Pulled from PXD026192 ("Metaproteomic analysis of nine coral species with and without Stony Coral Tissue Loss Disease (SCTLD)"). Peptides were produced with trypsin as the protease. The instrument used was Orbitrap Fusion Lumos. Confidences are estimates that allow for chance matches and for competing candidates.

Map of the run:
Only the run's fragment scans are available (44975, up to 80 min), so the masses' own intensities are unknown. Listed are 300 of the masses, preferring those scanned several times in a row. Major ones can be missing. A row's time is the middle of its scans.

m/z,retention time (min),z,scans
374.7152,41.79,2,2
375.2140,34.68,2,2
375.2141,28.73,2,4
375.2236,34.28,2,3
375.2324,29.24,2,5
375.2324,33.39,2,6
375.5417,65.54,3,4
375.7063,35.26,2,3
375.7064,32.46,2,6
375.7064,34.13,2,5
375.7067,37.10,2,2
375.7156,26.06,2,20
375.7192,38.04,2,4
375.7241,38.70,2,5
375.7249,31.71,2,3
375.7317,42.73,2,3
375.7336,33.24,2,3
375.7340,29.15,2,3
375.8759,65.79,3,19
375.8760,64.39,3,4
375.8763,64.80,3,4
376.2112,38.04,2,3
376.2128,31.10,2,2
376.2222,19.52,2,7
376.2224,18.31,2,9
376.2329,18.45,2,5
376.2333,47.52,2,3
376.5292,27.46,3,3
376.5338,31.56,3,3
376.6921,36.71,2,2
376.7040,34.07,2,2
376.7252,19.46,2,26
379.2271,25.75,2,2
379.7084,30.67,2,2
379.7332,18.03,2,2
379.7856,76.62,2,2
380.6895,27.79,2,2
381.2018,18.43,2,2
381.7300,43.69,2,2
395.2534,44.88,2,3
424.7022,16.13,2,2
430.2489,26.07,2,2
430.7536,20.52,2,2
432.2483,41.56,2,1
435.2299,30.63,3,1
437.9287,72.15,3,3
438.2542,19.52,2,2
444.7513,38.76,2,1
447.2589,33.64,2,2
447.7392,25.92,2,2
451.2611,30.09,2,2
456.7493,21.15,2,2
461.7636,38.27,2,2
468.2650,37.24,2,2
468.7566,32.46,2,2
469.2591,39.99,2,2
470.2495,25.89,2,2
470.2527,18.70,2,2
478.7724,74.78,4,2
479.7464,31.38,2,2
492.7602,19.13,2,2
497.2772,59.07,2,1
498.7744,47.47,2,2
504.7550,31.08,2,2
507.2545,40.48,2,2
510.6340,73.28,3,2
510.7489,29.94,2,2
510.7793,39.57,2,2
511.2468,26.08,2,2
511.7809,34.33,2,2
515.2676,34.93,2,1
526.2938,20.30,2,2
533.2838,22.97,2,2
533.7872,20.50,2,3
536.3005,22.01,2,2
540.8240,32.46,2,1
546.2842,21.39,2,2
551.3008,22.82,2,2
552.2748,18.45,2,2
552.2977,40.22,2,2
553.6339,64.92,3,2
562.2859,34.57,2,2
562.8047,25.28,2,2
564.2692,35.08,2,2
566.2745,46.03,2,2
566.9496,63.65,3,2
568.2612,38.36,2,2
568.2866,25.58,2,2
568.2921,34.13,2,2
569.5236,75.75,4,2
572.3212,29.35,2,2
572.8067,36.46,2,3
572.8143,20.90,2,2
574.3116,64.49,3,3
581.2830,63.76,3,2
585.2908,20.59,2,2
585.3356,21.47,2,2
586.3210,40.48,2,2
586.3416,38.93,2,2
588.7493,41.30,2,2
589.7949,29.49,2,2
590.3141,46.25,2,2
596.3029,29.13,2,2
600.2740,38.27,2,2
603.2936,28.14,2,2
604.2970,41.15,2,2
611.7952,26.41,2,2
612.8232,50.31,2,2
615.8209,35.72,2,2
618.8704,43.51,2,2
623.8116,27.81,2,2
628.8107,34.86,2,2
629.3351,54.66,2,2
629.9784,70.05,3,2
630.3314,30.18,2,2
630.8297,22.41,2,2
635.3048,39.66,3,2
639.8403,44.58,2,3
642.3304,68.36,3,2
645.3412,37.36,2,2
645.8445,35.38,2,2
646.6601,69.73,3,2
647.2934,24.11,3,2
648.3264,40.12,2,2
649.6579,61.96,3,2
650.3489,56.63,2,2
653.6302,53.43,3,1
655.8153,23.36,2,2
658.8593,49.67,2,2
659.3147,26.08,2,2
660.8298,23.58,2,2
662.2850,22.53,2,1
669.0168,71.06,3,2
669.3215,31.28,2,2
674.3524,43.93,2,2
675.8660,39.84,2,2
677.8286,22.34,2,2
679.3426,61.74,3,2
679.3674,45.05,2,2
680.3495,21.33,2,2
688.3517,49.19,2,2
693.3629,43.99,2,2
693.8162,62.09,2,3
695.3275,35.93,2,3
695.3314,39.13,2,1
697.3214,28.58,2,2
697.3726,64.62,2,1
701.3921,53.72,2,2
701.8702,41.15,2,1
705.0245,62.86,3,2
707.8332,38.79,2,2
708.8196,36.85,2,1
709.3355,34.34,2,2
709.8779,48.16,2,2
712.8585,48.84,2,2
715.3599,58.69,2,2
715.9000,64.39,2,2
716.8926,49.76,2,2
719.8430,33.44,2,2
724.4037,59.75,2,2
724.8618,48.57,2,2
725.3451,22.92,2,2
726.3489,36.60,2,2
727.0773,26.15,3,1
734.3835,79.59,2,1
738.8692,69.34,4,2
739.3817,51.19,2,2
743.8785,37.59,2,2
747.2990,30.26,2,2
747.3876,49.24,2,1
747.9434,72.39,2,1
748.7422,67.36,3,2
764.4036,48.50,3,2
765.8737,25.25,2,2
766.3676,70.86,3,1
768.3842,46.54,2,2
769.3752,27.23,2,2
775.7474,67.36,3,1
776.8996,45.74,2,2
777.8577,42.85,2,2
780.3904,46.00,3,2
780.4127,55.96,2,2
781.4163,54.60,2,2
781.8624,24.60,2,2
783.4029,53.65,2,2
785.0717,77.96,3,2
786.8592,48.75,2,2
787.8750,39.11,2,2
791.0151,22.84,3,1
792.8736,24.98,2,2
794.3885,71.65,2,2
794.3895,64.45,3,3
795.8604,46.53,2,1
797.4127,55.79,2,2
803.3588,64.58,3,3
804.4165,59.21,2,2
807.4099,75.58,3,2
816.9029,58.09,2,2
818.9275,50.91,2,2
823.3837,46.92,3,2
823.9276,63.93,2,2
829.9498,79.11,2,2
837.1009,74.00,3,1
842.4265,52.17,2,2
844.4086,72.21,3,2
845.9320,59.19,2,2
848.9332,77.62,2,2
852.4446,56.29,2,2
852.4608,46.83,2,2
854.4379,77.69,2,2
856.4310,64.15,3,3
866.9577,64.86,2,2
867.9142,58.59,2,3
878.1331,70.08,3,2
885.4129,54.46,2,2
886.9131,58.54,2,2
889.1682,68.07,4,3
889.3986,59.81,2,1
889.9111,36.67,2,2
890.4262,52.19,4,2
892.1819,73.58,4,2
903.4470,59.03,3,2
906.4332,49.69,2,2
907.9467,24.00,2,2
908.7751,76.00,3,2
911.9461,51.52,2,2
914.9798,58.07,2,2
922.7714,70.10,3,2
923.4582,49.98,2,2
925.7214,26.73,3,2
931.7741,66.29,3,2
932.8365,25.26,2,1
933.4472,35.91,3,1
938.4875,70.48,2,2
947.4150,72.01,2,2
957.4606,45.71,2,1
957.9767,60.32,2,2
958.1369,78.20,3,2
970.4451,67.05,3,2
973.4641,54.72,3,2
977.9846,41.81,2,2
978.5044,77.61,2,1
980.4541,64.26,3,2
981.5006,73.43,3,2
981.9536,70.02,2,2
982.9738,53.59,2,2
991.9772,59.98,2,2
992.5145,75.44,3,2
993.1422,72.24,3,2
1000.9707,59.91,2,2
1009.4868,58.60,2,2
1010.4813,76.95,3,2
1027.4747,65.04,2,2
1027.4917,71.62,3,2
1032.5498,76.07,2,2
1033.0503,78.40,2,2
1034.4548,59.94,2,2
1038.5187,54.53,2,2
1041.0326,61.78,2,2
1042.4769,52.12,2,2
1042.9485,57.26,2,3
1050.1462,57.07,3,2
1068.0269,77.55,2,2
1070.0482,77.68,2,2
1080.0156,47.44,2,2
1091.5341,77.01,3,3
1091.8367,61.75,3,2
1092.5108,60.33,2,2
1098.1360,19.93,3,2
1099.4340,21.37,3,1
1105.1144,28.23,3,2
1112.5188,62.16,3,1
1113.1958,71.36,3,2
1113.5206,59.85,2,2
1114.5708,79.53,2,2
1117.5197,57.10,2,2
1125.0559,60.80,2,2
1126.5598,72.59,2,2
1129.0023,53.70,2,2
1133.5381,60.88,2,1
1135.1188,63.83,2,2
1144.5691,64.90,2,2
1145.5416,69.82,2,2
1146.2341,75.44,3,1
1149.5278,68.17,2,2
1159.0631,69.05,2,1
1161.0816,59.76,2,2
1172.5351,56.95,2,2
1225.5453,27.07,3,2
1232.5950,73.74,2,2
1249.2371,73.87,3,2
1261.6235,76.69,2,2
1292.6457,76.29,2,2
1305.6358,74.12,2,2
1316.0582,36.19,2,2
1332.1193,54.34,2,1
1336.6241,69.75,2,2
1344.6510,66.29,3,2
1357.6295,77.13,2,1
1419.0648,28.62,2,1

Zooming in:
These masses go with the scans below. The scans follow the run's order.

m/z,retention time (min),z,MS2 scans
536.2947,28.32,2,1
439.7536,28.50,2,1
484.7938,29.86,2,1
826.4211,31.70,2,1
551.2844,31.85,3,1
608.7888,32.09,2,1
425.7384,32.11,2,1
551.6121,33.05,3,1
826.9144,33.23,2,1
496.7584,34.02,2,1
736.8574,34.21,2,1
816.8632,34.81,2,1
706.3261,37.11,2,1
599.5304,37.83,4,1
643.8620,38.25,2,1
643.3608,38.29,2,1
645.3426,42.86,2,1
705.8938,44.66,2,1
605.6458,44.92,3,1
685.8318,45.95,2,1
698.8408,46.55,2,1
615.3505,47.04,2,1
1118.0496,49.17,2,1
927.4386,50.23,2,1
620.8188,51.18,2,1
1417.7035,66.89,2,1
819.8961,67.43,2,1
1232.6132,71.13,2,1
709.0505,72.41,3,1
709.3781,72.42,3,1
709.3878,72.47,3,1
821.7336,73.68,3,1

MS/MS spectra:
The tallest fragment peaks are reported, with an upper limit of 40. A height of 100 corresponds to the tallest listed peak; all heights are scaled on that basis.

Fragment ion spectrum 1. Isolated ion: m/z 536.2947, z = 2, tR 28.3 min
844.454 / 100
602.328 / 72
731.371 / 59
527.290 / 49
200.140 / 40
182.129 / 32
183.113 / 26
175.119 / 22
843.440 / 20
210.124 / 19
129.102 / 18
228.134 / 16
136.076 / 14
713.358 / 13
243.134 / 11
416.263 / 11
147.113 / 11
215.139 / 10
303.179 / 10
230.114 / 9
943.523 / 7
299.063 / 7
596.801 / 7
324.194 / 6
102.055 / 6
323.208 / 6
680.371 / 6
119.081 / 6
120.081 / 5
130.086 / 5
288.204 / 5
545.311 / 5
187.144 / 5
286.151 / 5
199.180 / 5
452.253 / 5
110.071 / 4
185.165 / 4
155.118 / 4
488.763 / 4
Peaks accounted for: {"y_1 +R": 175.119, "y_2 +Q": 303.179, "y_3 +I": 416.263, "y_4 +E": 545.311, "y_5 +G": 602.328, "y_6 +E": 731.371, "y_7 +L": 844.454, "y_8 +V": 943.523, "b_2 +QV": 228.134, "b_5 +LEG": 527.290, "y_2-NH3": 286.151, "y_6-H2O": 713.358, "b_2-H2O": 210.124, "b_3-H2O": 323.208, "b_3-NH3": 324.194, "b_4-H2O": 452.253, "a_2": 200.140, "internal LE-CO": 215.139, "internal LE": 243.134, "E immonium": 102.055}
Leading candidate: QVLEGEIQR [0.99]

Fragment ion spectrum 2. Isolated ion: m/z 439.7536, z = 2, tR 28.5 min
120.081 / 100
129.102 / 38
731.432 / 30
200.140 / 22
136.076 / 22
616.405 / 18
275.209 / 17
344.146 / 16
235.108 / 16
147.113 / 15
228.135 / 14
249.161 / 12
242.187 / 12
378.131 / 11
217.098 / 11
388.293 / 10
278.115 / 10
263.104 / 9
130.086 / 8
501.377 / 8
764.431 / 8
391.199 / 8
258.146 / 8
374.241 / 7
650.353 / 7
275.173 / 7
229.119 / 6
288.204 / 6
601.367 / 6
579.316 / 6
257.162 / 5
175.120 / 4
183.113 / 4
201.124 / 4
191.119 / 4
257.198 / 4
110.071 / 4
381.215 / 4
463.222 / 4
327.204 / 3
Peaks accounted for: {"y_1 +K": 147.113, "y_2 +K": 275.209, "y_3 +I": 388.293, "y_4 +L": 501.377, "y_5 +D": 616.405, "y_6 +D": 731.432, "b_2 +FD": 263.104, "b_3 +D": 378.131, "y_1-H2O": 129.102, "y_1-NH3": 130.086, "y_2-H2O": 257.198, "a_2": 235.108, "internal DL-CO": 201.124, "internal DL": 229.119, "internal IK": 242.187, "internal DDL": 344.146, "F immonium": 120.081}
Leading candidate: FDDLIKK [0.99]

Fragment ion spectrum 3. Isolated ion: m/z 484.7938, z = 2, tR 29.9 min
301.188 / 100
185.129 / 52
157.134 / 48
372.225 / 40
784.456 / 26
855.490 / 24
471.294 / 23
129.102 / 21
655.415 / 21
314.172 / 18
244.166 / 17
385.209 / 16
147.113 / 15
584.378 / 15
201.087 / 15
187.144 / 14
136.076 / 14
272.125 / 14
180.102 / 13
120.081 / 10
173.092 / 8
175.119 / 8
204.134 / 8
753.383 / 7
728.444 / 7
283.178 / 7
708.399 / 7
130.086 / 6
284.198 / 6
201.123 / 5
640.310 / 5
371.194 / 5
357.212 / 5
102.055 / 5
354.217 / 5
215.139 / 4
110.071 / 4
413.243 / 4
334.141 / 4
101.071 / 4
Peaks accounted for: {"y_1 +K": 147.113, "y_2 +G": 204.134, "y_3 +P": 301.188, "y_4 +A": 372.225, "y_5 +V": 471.294, "y_6 +I": 584.378, "y_7 +A": 655.415, "y_8 +E": 784.456, "y_9 +A": 855.490, "b_2 +IA": 185.129, "b_3 +E": 314.172, "b_4 +A": 385.209, "y_1-H2O": 129.102, "y_1-NH3": 130.086, "y_3-H2O": 283.178, "y_4-H2O": 354.217, "a_2": 157.134, "a_4": 357.212, "internal AE-CO": 173.092, "internal AE": 201.087, "internal AEA": 272.125, "internal AIV": 284.198, "internal EAIV": 413.243, "E immonium": 102.055}
Leading candidate: IAEAIVAPGK [0.99]

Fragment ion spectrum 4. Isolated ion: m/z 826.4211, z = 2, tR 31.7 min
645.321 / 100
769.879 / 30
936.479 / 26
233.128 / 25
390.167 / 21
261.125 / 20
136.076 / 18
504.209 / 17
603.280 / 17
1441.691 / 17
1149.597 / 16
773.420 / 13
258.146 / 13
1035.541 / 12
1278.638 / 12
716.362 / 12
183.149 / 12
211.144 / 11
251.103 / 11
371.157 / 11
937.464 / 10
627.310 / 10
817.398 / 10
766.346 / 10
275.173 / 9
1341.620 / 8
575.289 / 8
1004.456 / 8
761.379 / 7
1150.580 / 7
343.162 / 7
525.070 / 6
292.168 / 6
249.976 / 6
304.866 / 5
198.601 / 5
Peaks accounted for: {"y_2 +QK": 275.173, "y_6": 645.321, "y_7 +K": 773.420, "y_8 +Y": 936.479, "y_9 +V": 1035.541, "y_10 +N": 1149.597, "y_10²⁺": 575.289, "y_11 +E": 1278.638, "y_12 +Y": 1441.691, "y_13²⁺ +P": 769.879, "b_2 +IP": 211.144, "b_6": 716.362, "y_2-NH3": 258.146, "y_6-H2O": 627.310, "y_13-NH3²⁺": 761.379, "a_2": 183.149, "internal PY-CO": 233.128, "internal PY": 261.125, "internal YK": 292.168, "internal ENV": 343.162, "internal PGTD": 371.157, "internal PYE": 390.167, "internal PYEN": 504.209, "internal PYENV": 603.280, "internal PYENVY": 766.346, "Y immonium": 136.076}
Leading candidate: IPYENVYKPGTDQK [0.99]

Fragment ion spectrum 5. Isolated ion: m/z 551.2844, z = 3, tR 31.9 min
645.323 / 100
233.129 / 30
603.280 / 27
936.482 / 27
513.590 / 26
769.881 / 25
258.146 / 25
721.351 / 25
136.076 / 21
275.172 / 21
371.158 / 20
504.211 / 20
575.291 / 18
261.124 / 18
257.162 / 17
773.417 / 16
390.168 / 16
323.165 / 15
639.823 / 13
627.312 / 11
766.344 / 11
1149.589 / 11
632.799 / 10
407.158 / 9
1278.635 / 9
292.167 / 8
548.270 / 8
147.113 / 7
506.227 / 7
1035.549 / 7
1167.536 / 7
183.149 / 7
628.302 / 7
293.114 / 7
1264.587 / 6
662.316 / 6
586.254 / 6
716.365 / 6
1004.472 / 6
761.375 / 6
Same neutral mass as scan 4, at another charge and at about the same time. Recurring here: scan 4's y_2, y_6, y_7, y_8, y_9, y_10, y_11 and y_13²⁺.
Peaks accounted for: {"y_1 +K": 147.113, "y_2 +Q": 275.172, "y_5 +GTD": 548.270, "y_6 +P": 645.323, "y_6²⁺": 323.165, "y_7 +K": 773.417, "y_8 +Y": 936.482, "y_9 +V": 1035.549, "y_10 +N": 1149.589, "y_11 +E": 1278.635, "y_11²⁺": 639.823, "y_12²⁺ +Y": 721.351, "y_13²⁺ +P": 769.881, "y_13³⁺": 513.590, "b_6": 716.365, "y_2-H2O": 257.162, "y_2-NH3": 258.146, "y_6-H2O": 627.312, "y_6-NH3": 628.302, "y_13-NH3²⁺": 761.375, "a_2": 183.149, "internal PY-CO": 233.129, "internal PY": 261.124, "internal YK": 292.167, "internal YE": 293.114, "internal PGTD": 371.158, "internal PYE": 390.168, "internal YEN": 407.158, "internal PYEN": 504.211, "internal YENV": 506.227, "internal PYENV": 603.280, "internal PYENVY": 766.344, "Y immonium": 136.076}
Leading candidate: IPYENVYKPGTDQK [0.99]

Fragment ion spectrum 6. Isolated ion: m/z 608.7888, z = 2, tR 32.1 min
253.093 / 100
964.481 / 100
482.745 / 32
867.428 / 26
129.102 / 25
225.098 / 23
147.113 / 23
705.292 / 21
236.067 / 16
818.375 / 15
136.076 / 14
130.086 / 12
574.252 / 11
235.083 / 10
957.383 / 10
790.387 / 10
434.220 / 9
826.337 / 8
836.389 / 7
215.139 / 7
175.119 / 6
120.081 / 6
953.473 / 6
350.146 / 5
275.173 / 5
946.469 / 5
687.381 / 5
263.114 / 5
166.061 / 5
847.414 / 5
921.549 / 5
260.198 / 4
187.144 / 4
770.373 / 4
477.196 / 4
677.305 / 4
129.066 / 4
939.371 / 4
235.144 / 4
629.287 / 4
Peaks accounted for: {"y_1 +K": 147.113, "y_2 +I": 260.198, "y_6": 770.373, "y_7 +P": 867.428, "y_7²⁺": 434.220, "y_8 +P": 964.481, "y_8²⁺": 482.745, "b_2 +DH": 253.093, "b_3 +P": 350.146, "b_8": 957.383, "y_1-H2O": 129.102, "y_1-NH3": 130.086, "y_8-H2O": 946.469, "b_2-H2O": 235.083, "b_8-H2O": 939.371, "a_2": 225.098, "internal PPYAEM[+15.9949]": 705.292, "Y immonium": 136.076}
Leading candidate: DHPPYAEM[+15.9949]IK [0.98]

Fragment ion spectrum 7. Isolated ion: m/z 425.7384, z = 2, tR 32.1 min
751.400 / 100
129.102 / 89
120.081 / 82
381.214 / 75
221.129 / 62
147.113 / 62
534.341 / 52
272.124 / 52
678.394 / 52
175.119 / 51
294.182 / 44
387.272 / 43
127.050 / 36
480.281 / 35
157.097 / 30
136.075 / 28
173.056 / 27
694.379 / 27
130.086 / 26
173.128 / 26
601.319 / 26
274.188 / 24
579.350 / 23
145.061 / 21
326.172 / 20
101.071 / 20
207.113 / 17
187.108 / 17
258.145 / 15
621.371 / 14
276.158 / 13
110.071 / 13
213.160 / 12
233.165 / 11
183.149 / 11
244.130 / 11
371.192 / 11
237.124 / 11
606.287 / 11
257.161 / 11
Peaks accounted for: {"y_1 +K": 147.113, "y_2 +F": 294.182, "y_3 +S": 381.214, "y_4 +V": 480.281, "y_5 +V": 579.350, "y_6 +D": 694.379, "y_7 +G": 751.400, "b_2 +VG": 157.097, "b_3 +D": 272.124, "b_4 +V": 371.192, "y_1-NH3": 130.086, "a_2": 129.102, "a_3": 244.130, "internal GD-CO": 145.061, "internal GD": 173.056, "internal VS": 187.108, "F immonium": 120.081}
Leading candidate: VGDVVSFK [0.99]

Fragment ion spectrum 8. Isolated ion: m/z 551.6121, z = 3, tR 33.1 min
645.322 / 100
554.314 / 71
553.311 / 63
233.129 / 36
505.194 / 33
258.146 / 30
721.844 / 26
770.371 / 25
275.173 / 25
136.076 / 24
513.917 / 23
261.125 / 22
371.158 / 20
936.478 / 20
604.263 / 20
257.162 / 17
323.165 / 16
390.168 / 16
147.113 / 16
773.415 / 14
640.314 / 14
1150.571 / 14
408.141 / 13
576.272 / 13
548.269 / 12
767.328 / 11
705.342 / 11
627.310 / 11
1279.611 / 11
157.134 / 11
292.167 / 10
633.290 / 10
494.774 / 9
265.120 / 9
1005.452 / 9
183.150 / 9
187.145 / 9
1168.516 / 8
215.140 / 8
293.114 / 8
Against scan 5, this peptide measures about 0.98 Da heavier. The peaks in common include that scan's y_1, y_2, y_5, y_6, y_6²⁺, y_7 and y_8. Shifted by that mass, divided by the ion's charge: that scan's y_10 to 1150.571, y_11 to 1279.611, y_11²⁺ to 640.314, y_12²⁺ to 721.844, y_13²⁺ to 770.371.
Peaks accounted for: {"y_1 +K": 147.113, "y_2 +Q": 275.173, "y_5 +GTD": 548.269, "y_6 +P": 645.322, "y_6²⁺": 323.165, "y_7 +K": 773.415, "y_8 +Y": 936.478, "y_10 +N[+0.9840]V": 1150.571, "y_11 +E": 1279.611, "y_11²⁺": 640.314, "y_12²⁺ +Y": 721.844, "y_13²⁺ +P": 770.371, "y_13³⁺": 513.917, "y_2-H2O": 257.162, "y_2-NH3": 258.146, "y_6-H2O": 627.310, "a_2": 183.150, "internal PY-CO": 233.129, "internal PY": 261.125, "internal YE-CO": 265.120, "internal YK": 292.167, "internal YE": 293.114, "internal PGTD": 371.158, "internal PYE": 390.168, "internal YEN[+0.9840]": 408.141, "internal PYEN[+0.9840]": 505.194, "internal PYEN[+0.9840]V": 604.263, "internal PYEN[+0.9840]VY": 767.328, "Y immonium": 136.076}
Leading candidate: IPYEN[+0.9840]VYKPGTDQK [0.98]

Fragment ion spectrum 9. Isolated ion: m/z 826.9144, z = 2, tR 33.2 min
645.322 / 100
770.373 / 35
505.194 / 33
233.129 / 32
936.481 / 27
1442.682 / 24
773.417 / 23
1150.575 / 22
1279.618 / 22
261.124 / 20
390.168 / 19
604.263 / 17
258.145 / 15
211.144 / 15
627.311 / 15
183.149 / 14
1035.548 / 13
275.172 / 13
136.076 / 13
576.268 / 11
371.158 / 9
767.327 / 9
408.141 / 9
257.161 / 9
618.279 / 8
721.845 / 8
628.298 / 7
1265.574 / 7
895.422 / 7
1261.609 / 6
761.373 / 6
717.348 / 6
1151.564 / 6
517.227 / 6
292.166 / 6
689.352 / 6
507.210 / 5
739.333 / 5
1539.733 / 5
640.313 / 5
Same neutral mass as scan 8, in a different charge state and at about the same time. Shared peaks include scan 8's y_6, y_7, y_8, y_10, y_11, y_11²⁺, y_12²⁺ and y_13²⁺.
Peaks accounted for: {"y_2 +QK": 275.172, "y_6": 645.322, "y_7 +K": 773.417, "y_8 +Y": 936.481, "y_9 +V": 1035.548, "y_10 +N[+0.9840]": 1150.575, "y_11 +E": 1279.618, "y_11²⁺": 640.313, "y_12 +Y": 1442.682, "y_12²⁺": 721.845, "y_13 +P": 1539.733, "y_13²⁺": 770.373, "b_2 +IP": 211.144, "b_5 +YEN[+0.9840]": 618.279, "b_6 +V": 717.348, "y_2-H2O": 257.161, "y_2-NH3": 258.145, "y_6-H2O": 627.311, "y_6-NH3": 628.298, "y_11-H2O": 1261.609, "y_13-H2O²⁺": 761.373, "a_2": 183.149, "a_6": 689.352, "internal PY-CO": 233.129, "internal PY": 261.124, "internal YK": 292.166, "internal PGTD": 371.158, "internal PYE": 390.168, "internal YEN[+0.9840]": 408.141, "internal PYEN[+0.9840]": 505.194, "internal YEN[+0.9840]V": 507.210, "internal PYEN[+0.9840]V": 604.263, "internal PYEN[+0.9840]VY": 767.327, "Y immonium": 136.076}
Leading candidate: IPYEN[+0.9840]VYKPGTDQK [0.99]

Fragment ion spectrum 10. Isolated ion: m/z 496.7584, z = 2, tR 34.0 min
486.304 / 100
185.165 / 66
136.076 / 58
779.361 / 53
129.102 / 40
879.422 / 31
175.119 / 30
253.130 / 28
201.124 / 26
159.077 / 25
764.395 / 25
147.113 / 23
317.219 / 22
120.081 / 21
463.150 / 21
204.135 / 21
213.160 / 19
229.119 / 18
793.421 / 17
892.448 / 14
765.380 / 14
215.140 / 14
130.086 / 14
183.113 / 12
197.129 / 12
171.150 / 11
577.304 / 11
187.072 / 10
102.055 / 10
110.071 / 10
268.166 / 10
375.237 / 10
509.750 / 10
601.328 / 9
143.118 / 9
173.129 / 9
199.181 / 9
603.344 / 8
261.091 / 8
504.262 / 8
Peaks accounted for: {"y_1 +R": 175.119, "y_4 +PTI": 486.304, "y_5 +D": 601.328, "y_6 +Y": 764.395, "y_7 +D": 879.422, "b_2 +ID": 229.119, "a_2": 201.124, "Y immonium": 136.076}
Leading candidate: IDYDPTIR [0.90]

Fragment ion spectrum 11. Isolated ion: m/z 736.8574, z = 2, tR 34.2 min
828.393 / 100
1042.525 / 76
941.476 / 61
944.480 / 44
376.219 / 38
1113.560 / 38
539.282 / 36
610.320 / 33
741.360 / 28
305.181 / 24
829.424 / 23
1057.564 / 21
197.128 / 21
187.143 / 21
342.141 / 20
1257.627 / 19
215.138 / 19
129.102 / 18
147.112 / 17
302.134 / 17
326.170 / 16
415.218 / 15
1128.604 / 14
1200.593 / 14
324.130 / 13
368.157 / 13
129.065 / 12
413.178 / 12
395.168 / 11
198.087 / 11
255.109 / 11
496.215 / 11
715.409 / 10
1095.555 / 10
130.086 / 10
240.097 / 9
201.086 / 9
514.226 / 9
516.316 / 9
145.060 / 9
Peaks accounted for: {"y_1 +K": 147.112, "y_3 +GT": 305.181, "y_4 +A": 376.219, "y_5 +Y": 539.282, "y_6 +A": 610.320, "y_7 +M": 741.360, "y_8 +S": 828.393, "y_9 +L": 941.476, "y_10 +T": 1042.525, "y_11 +A": 1113.560, "y_12 +S": 1200.593, "b_2 +AG": 129.065, "y_1-H2O": 129.102, "y_1-NH3": 130.086, "y_11-H2O": 1095.555, "b_3-H2O": 198.087, "b_4-H2O": 255.109, "b_5-H2O": 342.141, "b_6-H2O": 413.178, "b_7-H2O": 514.226, "internal GS": 145.060, "internal TL-CO": 187.143, "internal TL-H2O": 197.128, "internal TL": 215.138}
Leading candidate: AGSGSATLSMAYAGTK [0.99]

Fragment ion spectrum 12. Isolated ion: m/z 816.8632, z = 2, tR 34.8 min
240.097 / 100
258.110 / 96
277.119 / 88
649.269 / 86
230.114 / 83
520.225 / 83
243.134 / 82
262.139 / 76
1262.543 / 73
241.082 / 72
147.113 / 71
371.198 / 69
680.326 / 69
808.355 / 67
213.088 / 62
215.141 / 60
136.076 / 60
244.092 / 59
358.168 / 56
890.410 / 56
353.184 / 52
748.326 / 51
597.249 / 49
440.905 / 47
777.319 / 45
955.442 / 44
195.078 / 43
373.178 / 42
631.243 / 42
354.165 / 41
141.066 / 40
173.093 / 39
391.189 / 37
Peaks accounted for: {"y_1 +K": 147.113, "y_2 +D": 262.139, "y_3 +E": 391.189, "y_4 +E": 520.225, "y_5 +E": 649.269, "y_6 +Q": 777.319, "y_7 +L": 890.410, "y_10 +EDQ": 1262.543, "b_2 +QE": 258.110, "b_3 +L": 371.198, "y_3-H2O": 373.178, "b_2-H2O": 240.097, "b_2-NH3": 241.082, "b_3-H2O": 353.184, "b_3-NH3": 354.165, "b_5-H2O": 597.249, "a_2": 230.114, "prec-NH3²⁺": 808.355, "internal EL-CO": 215.141, "internal EL": 243.134, "internal DQ": 244.092}
Leading candidate: QELEDQLQEEEDK [0.90]

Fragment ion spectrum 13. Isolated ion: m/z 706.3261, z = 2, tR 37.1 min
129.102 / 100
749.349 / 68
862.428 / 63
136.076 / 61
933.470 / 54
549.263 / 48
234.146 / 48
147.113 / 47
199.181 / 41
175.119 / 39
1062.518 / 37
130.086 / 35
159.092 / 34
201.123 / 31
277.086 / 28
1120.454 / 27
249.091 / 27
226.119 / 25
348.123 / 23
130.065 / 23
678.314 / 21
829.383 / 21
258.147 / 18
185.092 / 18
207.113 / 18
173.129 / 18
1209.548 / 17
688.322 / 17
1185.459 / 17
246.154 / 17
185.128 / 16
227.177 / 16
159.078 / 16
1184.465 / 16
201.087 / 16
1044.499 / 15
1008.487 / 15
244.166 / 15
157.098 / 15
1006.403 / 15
Peaks accounted for: {"y_1 +K": 147.113, "y_2 +S": 234.146, "y_4 +WE": 549.263, "y_5 +E": 678.314, "y_6 +A": 749.349, "y_7 +I": 862.428, "y_8 +A": 933.470, "y_9 +E": 1062.518, "y_10 +M[+15.9949]": 1209.548, "y_1-H2O": 129.102, "y_1-NH3": 130.086, "y_9-H2O": 1044.499, "b_2-H2O": 185.092, "internal AI": 185.128, "internal EA": 201.087, "internal TM[+15.9949]": 249.091, "internal M[+15.9949]E": 277.086, "internal M[+15.9949]EA": 348.123, "W immonium": 159.092}
Leading candidate: TTM[+15.9949]EAIAEWESK [0.99]

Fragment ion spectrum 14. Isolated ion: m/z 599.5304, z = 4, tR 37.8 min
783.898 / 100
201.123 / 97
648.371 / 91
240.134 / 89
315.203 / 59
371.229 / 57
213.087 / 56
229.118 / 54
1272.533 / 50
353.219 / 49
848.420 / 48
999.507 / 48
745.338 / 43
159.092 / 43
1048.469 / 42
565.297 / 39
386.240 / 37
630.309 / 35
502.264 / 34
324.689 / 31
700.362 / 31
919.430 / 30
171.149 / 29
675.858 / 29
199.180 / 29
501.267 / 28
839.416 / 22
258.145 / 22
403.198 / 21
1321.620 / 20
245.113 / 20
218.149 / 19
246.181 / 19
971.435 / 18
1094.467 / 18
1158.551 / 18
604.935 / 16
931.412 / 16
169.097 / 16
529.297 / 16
Peaks accounted for: -
Leading candidate: unassigned

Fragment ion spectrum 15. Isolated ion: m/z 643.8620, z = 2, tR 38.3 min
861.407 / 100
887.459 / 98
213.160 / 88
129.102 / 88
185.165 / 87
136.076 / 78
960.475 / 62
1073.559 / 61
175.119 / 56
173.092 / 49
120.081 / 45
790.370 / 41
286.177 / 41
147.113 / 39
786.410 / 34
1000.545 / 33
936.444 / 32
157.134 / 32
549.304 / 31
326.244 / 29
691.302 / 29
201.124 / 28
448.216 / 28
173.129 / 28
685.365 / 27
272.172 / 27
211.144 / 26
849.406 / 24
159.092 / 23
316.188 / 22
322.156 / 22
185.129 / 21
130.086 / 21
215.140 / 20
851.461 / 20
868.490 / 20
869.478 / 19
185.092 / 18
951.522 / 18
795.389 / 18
Peaks accounted for: {"y_1 +R": 175.119, "y_4 +EGS": 448.216, "y_6 +QD": 691.302, "y_7 +V": 790.370, "y_8 +A": 861.407, "y_9 +V": 960.475, "y_10 +L": 1073.559, "b_2 +IV": 213.160, "b_3 +L": 326.244, "a_2": 185.165}
Leading candidate: IVLVAVQDEGSR at M+1 [0.99]

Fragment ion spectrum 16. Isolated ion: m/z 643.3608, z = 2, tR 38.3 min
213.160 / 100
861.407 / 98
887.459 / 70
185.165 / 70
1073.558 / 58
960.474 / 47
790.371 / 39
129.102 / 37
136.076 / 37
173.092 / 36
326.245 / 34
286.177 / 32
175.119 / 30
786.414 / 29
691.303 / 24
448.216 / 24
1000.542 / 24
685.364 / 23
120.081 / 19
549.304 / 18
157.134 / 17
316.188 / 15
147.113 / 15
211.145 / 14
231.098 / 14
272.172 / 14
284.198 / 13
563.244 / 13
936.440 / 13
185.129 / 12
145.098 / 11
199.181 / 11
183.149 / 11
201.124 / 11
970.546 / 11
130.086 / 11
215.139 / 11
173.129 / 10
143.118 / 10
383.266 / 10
Peaks accounted for: {"y_1 +R": 175.119, "y_4 +EGS": 448.216, "y_5 +D": 563.244, "y_6 +Q": 691.303, "y_7 +V": 790.371, "y_8 +A": 861.407, "y_9 +V": 960.474, "y_10 +L": 1073.558, "b_2 +IV": 213.160, "b_3 +L": 326.245, "a_2": 185.165, "internal LVA": 284.198, "internal VLVA": 383.266}
Leading candidate: IVLVAVQDEGSR [0.99]

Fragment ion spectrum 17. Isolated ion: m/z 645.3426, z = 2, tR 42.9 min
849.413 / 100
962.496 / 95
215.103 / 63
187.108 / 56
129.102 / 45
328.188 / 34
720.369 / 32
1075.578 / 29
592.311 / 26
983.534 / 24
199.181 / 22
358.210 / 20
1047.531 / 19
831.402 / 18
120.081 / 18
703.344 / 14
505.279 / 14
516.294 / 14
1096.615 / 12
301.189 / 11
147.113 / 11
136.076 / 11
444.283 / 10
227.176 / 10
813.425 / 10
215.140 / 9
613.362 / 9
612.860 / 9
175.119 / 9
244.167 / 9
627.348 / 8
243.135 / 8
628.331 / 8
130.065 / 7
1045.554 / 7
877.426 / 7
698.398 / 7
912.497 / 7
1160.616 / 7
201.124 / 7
Peaks accounted for: {"y_1 +K": 147.113, "y_2 +P": 244.167, "y_3 +G": 301.189, "y_4 +G": 358.210, "y_5 +F": 505.279, "y_6 +S": 592.311, "y_7 +Q": 720.369, "y_8 +E": 849.413, "y_9 +I": 962.496, "y_10 +I": 1075.578, "b_2 +N[+0.9840]V": 215.103, "b_3 +I": 328.188, "y_1-H2O": 129.102, "y_7-NH3": 703.344, "y_8-H2O": 831.402, "a_2": 187.108, "internal II-CO": 199.181, "internal IE-CO": 215.140, "internal II": 227.176, "internal IE": 243.135, "F immonium": 120.081}
Leading candidate: N[+0.9840]VIIEQSFGGPK [0.95]

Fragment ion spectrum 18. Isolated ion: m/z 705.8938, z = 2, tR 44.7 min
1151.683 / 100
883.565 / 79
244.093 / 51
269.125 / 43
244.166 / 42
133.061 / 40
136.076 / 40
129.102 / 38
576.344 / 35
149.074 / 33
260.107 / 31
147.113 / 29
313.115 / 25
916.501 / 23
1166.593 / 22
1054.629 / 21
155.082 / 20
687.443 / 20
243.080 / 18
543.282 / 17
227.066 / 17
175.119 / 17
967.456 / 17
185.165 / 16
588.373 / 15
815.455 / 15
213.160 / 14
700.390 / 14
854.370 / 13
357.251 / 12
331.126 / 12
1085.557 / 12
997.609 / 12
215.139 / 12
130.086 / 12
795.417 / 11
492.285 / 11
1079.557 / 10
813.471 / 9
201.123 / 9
Peaks accounted for: {"y_1 +K": 147.113, "y_5": 588.373, "y_6 +V": 687.443, "y_8 +PV": 883.565, "y_9 +N": 997.609, "y_10 +G": 1054.629, "y_11 +P": 1151.683, "y_11²⁺": 576.344, "b_2 +MQ": 260.107, "y_1-H2O": 129.102, "y_1-NH3": 130.086, "b_2-NH3": 243.080, "internal PGN": 269.125}
Leading candidate: MQPGNPVVQLSLK [0.99]

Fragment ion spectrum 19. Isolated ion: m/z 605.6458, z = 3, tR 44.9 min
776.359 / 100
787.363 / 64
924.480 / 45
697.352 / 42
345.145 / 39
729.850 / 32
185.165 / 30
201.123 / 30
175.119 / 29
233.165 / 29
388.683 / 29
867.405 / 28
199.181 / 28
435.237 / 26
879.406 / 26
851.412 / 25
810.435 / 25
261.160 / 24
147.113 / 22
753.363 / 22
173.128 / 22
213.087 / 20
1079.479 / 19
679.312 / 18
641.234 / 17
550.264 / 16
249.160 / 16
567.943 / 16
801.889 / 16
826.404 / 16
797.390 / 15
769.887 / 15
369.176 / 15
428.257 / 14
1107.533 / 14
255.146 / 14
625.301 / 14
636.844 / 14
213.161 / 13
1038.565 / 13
Peaks accounted for: {"y_1 +R": 175.119, "y_5": 625.301, "y_6 +Q": 753.363, "y_14²⁺": 801.889, "y_15²⁺ +V": 851.412, "b_2 +LV": 213.161, "y_14-CH4SO²⁺": 769.887, "a_2": 185.165}
Leading candidate: LVPM[+15.9949]AVHNALQAYESR [0.50]

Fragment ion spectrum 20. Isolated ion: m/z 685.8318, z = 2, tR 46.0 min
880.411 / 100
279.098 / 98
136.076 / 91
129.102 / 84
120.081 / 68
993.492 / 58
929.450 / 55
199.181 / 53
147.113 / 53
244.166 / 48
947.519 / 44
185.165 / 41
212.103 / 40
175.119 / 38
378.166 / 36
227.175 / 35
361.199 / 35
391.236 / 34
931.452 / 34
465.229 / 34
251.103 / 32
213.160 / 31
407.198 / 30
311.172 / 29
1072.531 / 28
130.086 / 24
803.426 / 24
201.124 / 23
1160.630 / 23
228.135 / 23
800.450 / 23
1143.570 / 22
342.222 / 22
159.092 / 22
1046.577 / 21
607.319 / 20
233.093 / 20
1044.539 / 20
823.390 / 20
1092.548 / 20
Peaks accounted for: {"y_1 +K": 147.113, "y_3 +ME": 407.198, "y_5 +SI": 607.319, "y_7 +TN[+0.9840]": 823.390, "y_8 +G": 880.411, "y_9 +L": 993.492, "y_10 +V": 1092.548, "b_2 +YN[+0.9840]": 279.098, "b_3 +V": 378.166, "y_1-H2O": 129.102, "y_1-NH3": 130.086, "a_2": 251.103, "Y immonium": 136.076}
Leading candidate: YN[+0.9840]VLGTN[+0.9840]SIMEK [0.95]

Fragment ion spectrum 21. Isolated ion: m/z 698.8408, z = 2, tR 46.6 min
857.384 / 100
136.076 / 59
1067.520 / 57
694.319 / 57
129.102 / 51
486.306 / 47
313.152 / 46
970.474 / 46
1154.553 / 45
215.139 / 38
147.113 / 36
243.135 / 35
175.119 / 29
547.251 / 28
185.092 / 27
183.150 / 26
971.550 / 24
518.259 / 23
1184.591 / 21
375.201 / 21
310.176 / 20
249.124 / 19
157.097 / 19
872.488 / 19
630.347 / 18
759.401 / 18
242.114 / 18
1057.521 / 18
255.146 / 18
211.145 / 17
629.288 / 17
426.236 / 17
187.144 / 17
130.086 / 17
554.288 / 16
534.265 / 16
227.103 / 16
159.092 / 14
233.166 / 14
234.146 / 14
Peaks accounted for: {"y_1 +R": 175.119, "y_3 +AE": 375.201, "y_5 +GN[+0.9840]": 547.251, "y_6 +F": 694.319, "y_7 +Y": 857.384, "y_8 +L": 970.474, "y_9 +P": 1067.520, "y_9²⁺": 534.265, "y_10 +S": 1154.553, "b_2 +LE": 243.135, "a_2": 215.139, "internal SP-CO": 157.097, "internal PL-CO": 183.150, "internal SP": 185.092, "internal PL": 211.145, "Y immonium": 136.076}
Leading candidate: LESPLYFGN[+0.9840]AER [0.98]

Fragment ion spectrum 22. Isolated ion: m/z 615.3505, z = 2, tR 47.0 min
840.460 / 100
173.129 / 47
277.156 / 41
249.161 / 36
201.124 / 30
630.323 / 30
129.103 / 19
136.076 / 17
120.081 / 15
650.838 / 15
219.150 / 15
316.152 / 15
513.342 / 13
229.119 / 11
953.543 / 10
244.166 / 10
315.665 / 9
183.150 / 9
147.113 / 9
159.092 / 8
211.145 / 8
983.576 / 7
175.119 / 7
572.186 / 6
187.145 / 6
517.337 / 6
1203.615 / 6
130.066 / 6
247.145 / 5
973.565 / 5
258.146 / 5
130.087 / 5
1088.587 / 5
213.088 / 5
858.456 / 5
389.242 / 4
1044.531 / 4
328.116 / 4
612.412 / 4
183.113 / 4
Peaks accounted for: {"y_1 +R": 175.119, "y_6": 630.323, "y_6²⁺": 315.665, "y_8 +PL": 840.460, "y_9 +I": 953.543, "b_2 +LY": 277.156, "a_2": 249.161, "internal IP-CO": 183.150, "internal IP": 211.145, "Y immonium": 136.076}
Leading candidate: LYIPLPEASAR [0.85]

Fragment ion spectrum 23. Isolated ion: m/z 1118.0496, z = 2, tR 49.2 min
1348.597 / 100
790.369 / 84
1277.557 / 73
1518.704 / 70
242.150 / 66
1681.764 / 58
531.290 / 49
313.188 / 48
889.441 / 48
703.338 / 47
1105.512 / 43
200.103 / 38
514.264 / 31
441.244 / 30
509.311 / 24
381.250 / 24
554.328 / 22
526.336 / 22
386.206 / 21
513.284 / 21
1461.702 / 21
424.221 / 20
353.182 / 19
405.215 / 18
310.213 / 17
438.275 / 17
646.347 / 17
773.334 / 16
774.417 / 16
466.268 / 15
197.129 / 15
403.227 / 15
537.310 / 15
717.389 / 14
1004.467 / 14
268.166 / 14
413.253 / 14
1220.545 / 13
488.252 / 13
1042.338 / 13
Peaks accounted for: {"y_3 +QQK": 403.227, "y_4 +Q": 531.290, "y_6 +GD": 703.338, "y_7 +S": 790.369, "y_8 +V": 889.441, "y_9 +N[+0.9840]": 1004.467, "y_10 +T": 1105.512, "y_11 +D": 1220.545, "y_12 +G": 1277.557, "y_13 +A": 1348.597, "y_14 +I": 1461.702, "y_15 +G": 1518.704, "y_16 +Y": 1681.764, "b_3 +AGL": 242.150, "b_4 +A": 313.188, "b_5 +Q": 441.244, "b_6 +L": 554.328, "b_7 +Y": 717.389, "b_8 +G": 774.417, "y_3-NH3": 386.206, "y_4-NH3": 514.264, "y_7-NH3": 773.334, "b_5-NH3": 424.221, "b_6-NH3": 537.310, "a_5": 413.253, "a_6": 526.336, "internal AQ": 200.103, "internal QLY": 405.215}
Leading candidate: AGLAQLYGIAGDTN[+0.9840]VSGDQQQK [0.99]

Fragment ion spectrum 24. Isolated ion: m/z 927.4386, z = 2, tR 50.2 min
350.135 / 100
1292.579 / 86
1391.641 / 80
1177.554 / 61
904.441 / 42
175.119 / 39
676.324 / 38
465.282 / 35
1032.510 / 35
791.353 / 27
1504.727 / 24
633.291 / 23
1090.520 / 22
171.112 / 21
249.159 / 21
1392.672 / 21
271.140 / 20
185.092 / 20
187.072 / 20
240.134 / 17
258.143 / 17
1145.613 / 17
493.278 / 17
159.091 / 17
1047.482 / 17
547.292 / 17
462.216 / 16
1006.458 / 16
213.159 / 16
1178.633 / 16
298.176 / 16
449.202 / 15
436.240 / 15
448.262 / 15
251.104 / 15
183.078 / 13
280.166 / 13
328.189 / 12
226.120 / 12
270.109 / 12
Peaks accounted for: {"y_1 +R": 175.119, "y_4 +KED": 547.292, "y_5 +E": 676.324, "y_6 +N[+0.9840]": 791.353, "y_7 +I": 904.441, "y_8 +W": 1090.520, "y_9 +S": 1177.554, "y_10 +D": 1292.579, "y_11 +V": 1391.641, "y_12 +I": 1504.727, "b_2 +DA": 187.072, "b_3 +Y": 350.135, "internal IV": 213.159, "internal EK-H2O": 240.134, "internal EK": 258.143, "internal IVD": 328.189, "W immonium": 159.091}
Leading candidate: DAYIVDSWIN[+0.9840]EKEDR [0.99]

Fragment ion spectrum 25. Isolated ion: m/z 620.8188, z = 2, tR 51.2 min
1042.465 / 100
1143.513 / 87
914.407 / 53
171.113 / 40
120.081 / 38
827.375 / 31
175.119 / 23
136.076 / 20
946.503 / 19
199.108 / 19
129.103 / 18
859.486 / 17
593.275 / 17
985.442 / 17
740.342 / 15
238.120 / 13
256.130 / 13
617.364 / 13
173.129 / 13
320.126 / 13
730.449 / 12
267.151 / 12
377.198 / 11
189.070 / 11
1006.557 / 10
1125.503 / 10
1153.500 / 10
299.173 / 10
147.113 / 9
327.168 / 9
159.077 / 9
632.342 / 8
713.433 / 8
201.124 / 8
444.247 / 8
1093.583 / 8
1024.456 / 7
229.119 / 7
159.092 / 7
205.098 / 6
Peaks accounted for: {"y_1 +R": 175.119, "y_5": 617.364, "y_6 +I": 730.449, "y_7 +E": 859.486, "y_8 +F": 1006.557, "y_9 +S": 1093.583, "y_6-NH3": 713.433, "F immonium": 120.081}
Leading candidate: M[+15.9949]SFEISEIIR [0.99]

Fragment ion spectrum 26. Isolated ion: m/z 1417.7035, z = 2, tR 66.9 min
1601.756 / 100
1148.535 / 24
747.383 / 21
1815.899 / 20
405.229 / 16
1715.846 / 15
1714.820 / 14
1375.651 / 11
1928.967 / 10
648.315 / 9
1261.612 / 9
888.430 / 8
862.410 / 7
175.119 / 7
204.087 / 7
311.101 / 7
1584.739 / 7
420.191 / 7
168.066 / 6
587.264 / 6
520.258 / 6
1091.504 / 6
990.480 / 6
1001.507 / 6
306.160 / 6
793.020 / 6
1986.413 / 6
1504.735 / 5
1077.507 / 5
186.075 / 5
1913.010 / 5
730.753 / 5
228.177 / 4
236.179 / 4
Peaks accounted for: -
Leading candidate: no reliable match

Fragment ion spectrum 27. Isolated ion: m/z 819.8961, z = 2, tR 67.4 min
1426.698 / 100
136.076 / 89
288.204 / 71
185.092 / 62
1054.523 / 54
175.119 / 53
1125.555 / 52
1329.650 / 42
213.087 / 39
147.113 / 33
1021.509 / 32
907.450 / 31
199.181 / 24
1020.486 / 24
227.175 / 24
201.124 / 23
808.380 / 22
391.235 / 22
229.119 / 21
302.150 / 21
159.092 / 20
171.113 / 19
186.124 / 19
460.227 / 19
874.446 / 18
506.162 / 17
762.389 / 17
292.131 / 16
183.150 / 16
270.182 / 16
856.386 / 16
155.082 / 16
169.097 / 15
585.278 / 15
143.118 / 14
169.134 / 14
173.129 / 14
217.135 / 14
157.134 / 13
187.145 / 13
Peaks accounted for: {"y_1 +R": 175.119, "y_2 +L": 288.204, "y_6": 808.380, "y_7 +V": 907.450, "y_8 +F": 1054.523, "y_9 +A": 1125.555, "y_11 +GF": 1329.650, "y_12 +P": 1426.698, "y_13²⁺ +P": 762.389, "b_2 +N[+0.9840]P": 213.087, "b_6": 585.278, "b_3-H2O": 292.131, "a_2": 185.092, "internal PG": 155.082, "internal VE-CO": 201.124, "internal VE": 229.119, "internal PGF": 302.150}
Leading candidate: N[+0.9840]PPGFAFVEFEDLR [0.98]

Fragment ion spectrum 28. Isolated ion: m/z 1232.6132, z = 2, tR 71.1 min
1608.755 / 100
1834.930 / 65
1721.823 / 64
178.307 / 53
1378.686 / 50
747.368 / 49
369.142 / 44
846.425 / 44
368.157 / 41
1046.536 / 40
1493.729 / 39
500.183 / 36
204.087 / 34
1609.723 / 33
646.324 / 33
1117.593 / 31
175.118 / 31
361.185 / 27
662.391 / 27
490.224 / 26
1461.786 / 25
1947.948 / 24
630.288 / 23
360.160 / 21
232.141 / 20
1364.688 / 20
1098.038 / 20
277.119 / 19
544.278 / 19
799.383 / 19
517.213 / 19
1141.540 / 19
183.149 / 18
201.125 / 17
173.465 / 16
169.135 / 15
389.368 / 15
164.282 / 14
Peaks accounted for: {"y_1 +R": 175.118, "y_2 +G": 232.141, "y_3 +E": 361.185, "y_4 +E": 490.224, "y_6 +GV": 646.324, "y_7 +T": 747.368, "y_8 +V": 846.425, "y_10 +SI": 1046.536, "y_11 +A": 1117.593, "y_13 +NF": 1378.686, "y_14 +D": 1493.729, "y_15 +D": 1608.755, "y_16 +L": 1721.823, "y_17 +L": 1834.930, "b_5": 517.213, "b_6 +I": 630.288, "b_4-H2O": 368.157, "b_4-NH3": 369.142, "b_5-NH3": 500.183, "internal SI": 201.125, "internal DMI": 360.160}
Leading candidate: QAADMILLDDNFASIVTGVEEGR [0.99]

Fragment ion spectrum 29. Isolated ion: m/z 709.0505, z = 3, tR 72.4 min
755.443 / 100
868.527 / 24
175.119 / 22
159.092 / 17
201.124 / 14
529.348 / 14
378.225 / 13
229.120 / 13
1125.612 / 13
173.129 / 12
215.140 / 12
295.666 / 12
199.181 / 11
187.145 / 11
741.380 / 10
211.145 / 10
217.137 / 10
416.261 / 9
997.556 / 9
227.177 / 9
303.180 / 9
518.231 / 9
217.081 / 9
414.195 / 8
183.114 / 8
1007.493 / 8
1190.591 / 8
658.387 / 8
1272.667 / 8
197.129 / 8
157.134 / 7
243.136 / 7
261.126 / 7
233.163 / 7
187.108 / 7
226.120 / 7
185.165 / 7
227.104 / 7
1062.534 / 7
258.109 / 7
Peaks accounted for: {"y_1 +R": 175.119, "y_2 +Q": 303.180, "y_3 +L": 416.261, "y_4 +L": 529.348, "y_5 +E": 658.387, "y_6 +P": 755.443, "y_6²⁺": 378.225, "y_7 +L": 868.527, "b_5": 414.195, "internal LL-CO": 199.181, "internal LN[+0.9840]-CO": 201.124, "internal LP": 211.145, "internal EL-CO": 215.140, "internal PE": 227.104, "internal LL": 227.177, "internal LN[+0.9840]": 229.120, "internal EL": 243.136}
Leading candidate: GGLN[+0.9840]AIDKLMQDLPELLQR [0.85]

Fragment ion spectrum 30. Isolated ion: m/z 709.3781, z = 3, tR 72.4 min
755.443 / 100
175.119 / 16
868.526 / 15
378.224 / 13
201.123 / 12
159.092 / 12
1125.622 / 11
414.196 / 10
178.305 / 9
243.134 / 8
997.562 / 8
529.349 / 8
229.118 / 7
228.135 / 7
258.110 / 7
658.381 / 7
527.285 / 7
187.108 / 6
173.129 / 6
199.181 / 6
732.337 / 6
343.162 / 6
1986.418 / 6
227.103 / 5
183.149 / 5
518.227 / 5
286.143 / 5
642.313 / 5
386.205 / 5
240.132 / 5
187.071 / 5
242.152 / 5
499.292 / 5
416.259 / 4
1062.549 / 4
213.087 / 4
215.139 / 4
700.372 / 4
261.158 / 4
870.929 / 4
Relative to scan 29, this peptide measures about 0.98 Da heavier. The peaks in common include that scan's b_5, y_1, y_3, y_4, y_5, y_6, y_6²⁺ and y_7.
Peaks accounted for: {"y_1 +R": 175.119, "y_3 +LQ": 416.259, "y_4 +L": 529.349, "y_5 +E": 658.381, "y_6 +P": 755.443, "y_6²⁺": 378.224, "y_7 +L": 868.526, "b_3 +GGL": 228.135, "b_4 +N[+0.9840]": 343.162, "b_5 +A": 414.196, "b_6 +I": 527.285, "b_7 +D": 642.313, "a_5": 386.205, "a_6": 499.292, "internal N[+0.9840]A": 187.071, "internal LN[+0.9840]-CO": 201.123, "internal EL-CO": 215.139, "internal PE": 227.103, "internal LN[+0.9840]": 229.118, "internal LQ": 242.152, "internal EL": 243.134, "internal GLN[+0.9840]": 286.143}
Leading candidate: GGLN[+0.9840]AIDKLMQ[+0.9840]DLPELLQR [0.80]; GGLN[+0.9840]AIDKLMQDLPELLQR at M+1 [0.15]

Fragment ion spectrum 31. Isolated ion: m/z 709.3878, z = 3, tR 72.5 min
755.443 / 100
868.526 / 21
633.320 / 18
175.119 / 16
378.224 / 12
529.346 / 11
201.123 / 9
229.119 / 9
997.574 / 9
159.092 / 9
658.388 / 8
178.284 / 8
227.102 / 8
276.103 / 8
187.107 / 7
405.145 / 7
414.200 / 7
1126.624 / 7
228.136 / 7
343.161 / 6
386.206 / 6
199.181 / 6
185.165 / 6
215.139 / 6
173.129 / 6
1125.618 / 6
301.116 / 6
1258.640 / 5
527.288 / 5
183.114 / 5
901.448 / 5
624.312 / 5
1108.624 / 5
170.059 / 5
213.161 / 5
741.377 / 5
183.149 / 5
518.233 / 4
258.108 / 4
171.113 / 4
Peaks accounted for: {"y_1 +R": 175.119, "y_4 +LLQ": 529.346, "y_5 +E": 658.388, "y_6 +P": 755.443, "y_6²⁺": 378.224, "y_7 +L": 868.526, "b_3 +GGL": 228.136, "b_4 +N[+0.9840]": 343.161, "b_5 +A": 414.200, "b_6 +I": 527.288, "a_5": 386.206, "internal GL": 171.113, "internal LN[+0.9840]-CO": 201.123, "internal PE": 227.102, "internal LN[+0.9840]": 229.119}
Leading candidate: GGLN[+0.9840]AIDKLMQDLPELLQR at M+1 [0.90]

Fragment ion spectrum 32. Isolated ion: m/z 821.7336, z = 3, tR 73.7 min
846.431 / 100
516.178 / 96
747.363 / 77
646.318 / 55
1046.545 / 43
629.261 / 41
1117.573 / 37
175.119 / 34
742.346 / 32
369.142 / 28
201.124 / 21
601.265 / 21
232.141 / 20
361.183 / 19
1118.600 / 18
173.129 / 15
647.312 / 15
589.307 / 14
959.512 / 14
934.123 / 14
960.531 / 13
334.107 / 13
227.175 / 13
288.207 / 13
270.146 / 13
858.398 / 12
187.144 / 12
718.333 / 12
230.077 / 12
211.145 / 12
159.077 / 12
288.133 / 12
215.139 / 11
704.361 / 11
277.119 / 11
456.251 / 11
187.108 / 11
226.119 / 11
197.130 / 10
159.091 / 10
Against scan 28, this peptide measures about 1.03 Da lighter. Shared peaks include scan 28's y_1, y_2, y_3, y_6, y_7, y_8, y_10 and y_11. Shifted by that mass: that scan's b_5 to 516.178, b_6 to 629.261.
Peaks accounted for: {"y_1 +R": 175.119, "y_2 +G": 232.141, "y_3 +E": 361.183, "y_6 +GVE": 646.318, "y_7 +T": 747.363, "y_8 +V": 846.431, "y_9 +I": 959.512, "y_10 +S": 1046.545, "y_11 +A": 1117.573, "b_4": 369.142, "b_5 +M[+15.9949]": 516.178, "b_6 +I": 629.261, "b_7 +L": 742.346, "a_3": 226.119, "a_6": 601.265, "internal AS": 159.077, "internal SI-CO": 173.129, "internal SI": 201.124, "internal IL": 227.175, "internal DN": 230.077, "internal ADM[+15.9949]": 334.107}
Leading candidate: [-17.0265]-QAADM[+15.9949]ILLDDNFASIVTGVEEGR [0.99]

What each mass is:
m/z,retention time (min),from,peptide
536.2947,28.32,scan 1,QVLEGEIQR
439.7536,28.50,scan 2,FDDLIKK
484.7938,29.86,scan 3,IAEAIVAPGK
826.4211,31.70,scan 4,IPYENVYKPGTDQK
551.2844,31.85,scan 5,IPYENVYKPGTDQK
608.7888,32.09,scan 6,DHPPYAEM[+15.9949]IK
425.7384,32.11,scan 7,VGDVVSFK
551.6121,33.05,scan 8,IPYEN[+0.9840]VYKPGTDQK
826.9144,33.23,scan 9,IPYEN[+0.9840]VYKPGTDQK
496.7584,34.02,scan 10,IDYDPTIR
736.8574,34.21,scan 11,AGSGSATLSMAYAGTK
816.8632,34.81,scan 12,QELEDQLQEEEDK
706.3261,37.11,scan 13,TTM[+15.9949]EAIAEWESK
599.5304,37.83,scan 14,unknown
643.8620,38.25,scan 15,IVLVAVQDEGSR at M+1
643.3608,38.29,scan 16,IVLVAVQDEGSR
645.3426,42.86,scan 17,N[+0.9840]VIIEQSFGGPK
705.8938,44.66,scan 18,MQPGNPVVQLSLK
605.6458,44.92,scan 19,LVPM[+15.9949]AVHNALQAYESR (uncertain)
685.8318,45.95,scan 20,YN[+0.9840]VLGTN[+0.9840]SIMEK
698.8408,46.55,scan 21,LESPLYFGN[+0.9840]AER
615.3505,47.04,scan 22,LYIPLPEASAR
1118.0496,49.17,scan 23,AGLAQLYGIAGDTN[+0.9840]VSGDQQQK
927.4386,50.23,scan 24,DAYIVDSWIN[+0.9840]EKEDR
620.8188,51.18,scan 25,M[+15.9949]SFEISEIIR
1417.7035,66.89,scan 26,unknown
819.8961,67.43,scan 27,N[+0.9840]PPGFAFVEFEDLR
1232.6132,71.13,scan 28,QAADMILLDDNFASIVTGVEEGR
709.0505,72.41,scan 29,GGLN[+0.9840]AIDKLMQDLPELLQR
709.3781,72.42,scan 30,GGLN[+0.9840]AIDKLMQ[+0.9840]DLPELLQR (uncertain)
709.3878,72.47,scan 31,GGLN[+0.9840]AIDKLMQDLPELLQR at M+1
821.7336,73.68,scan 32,[-17.0265]-QAADM[+15.9949]ILLDDNFASIVTGVEEGR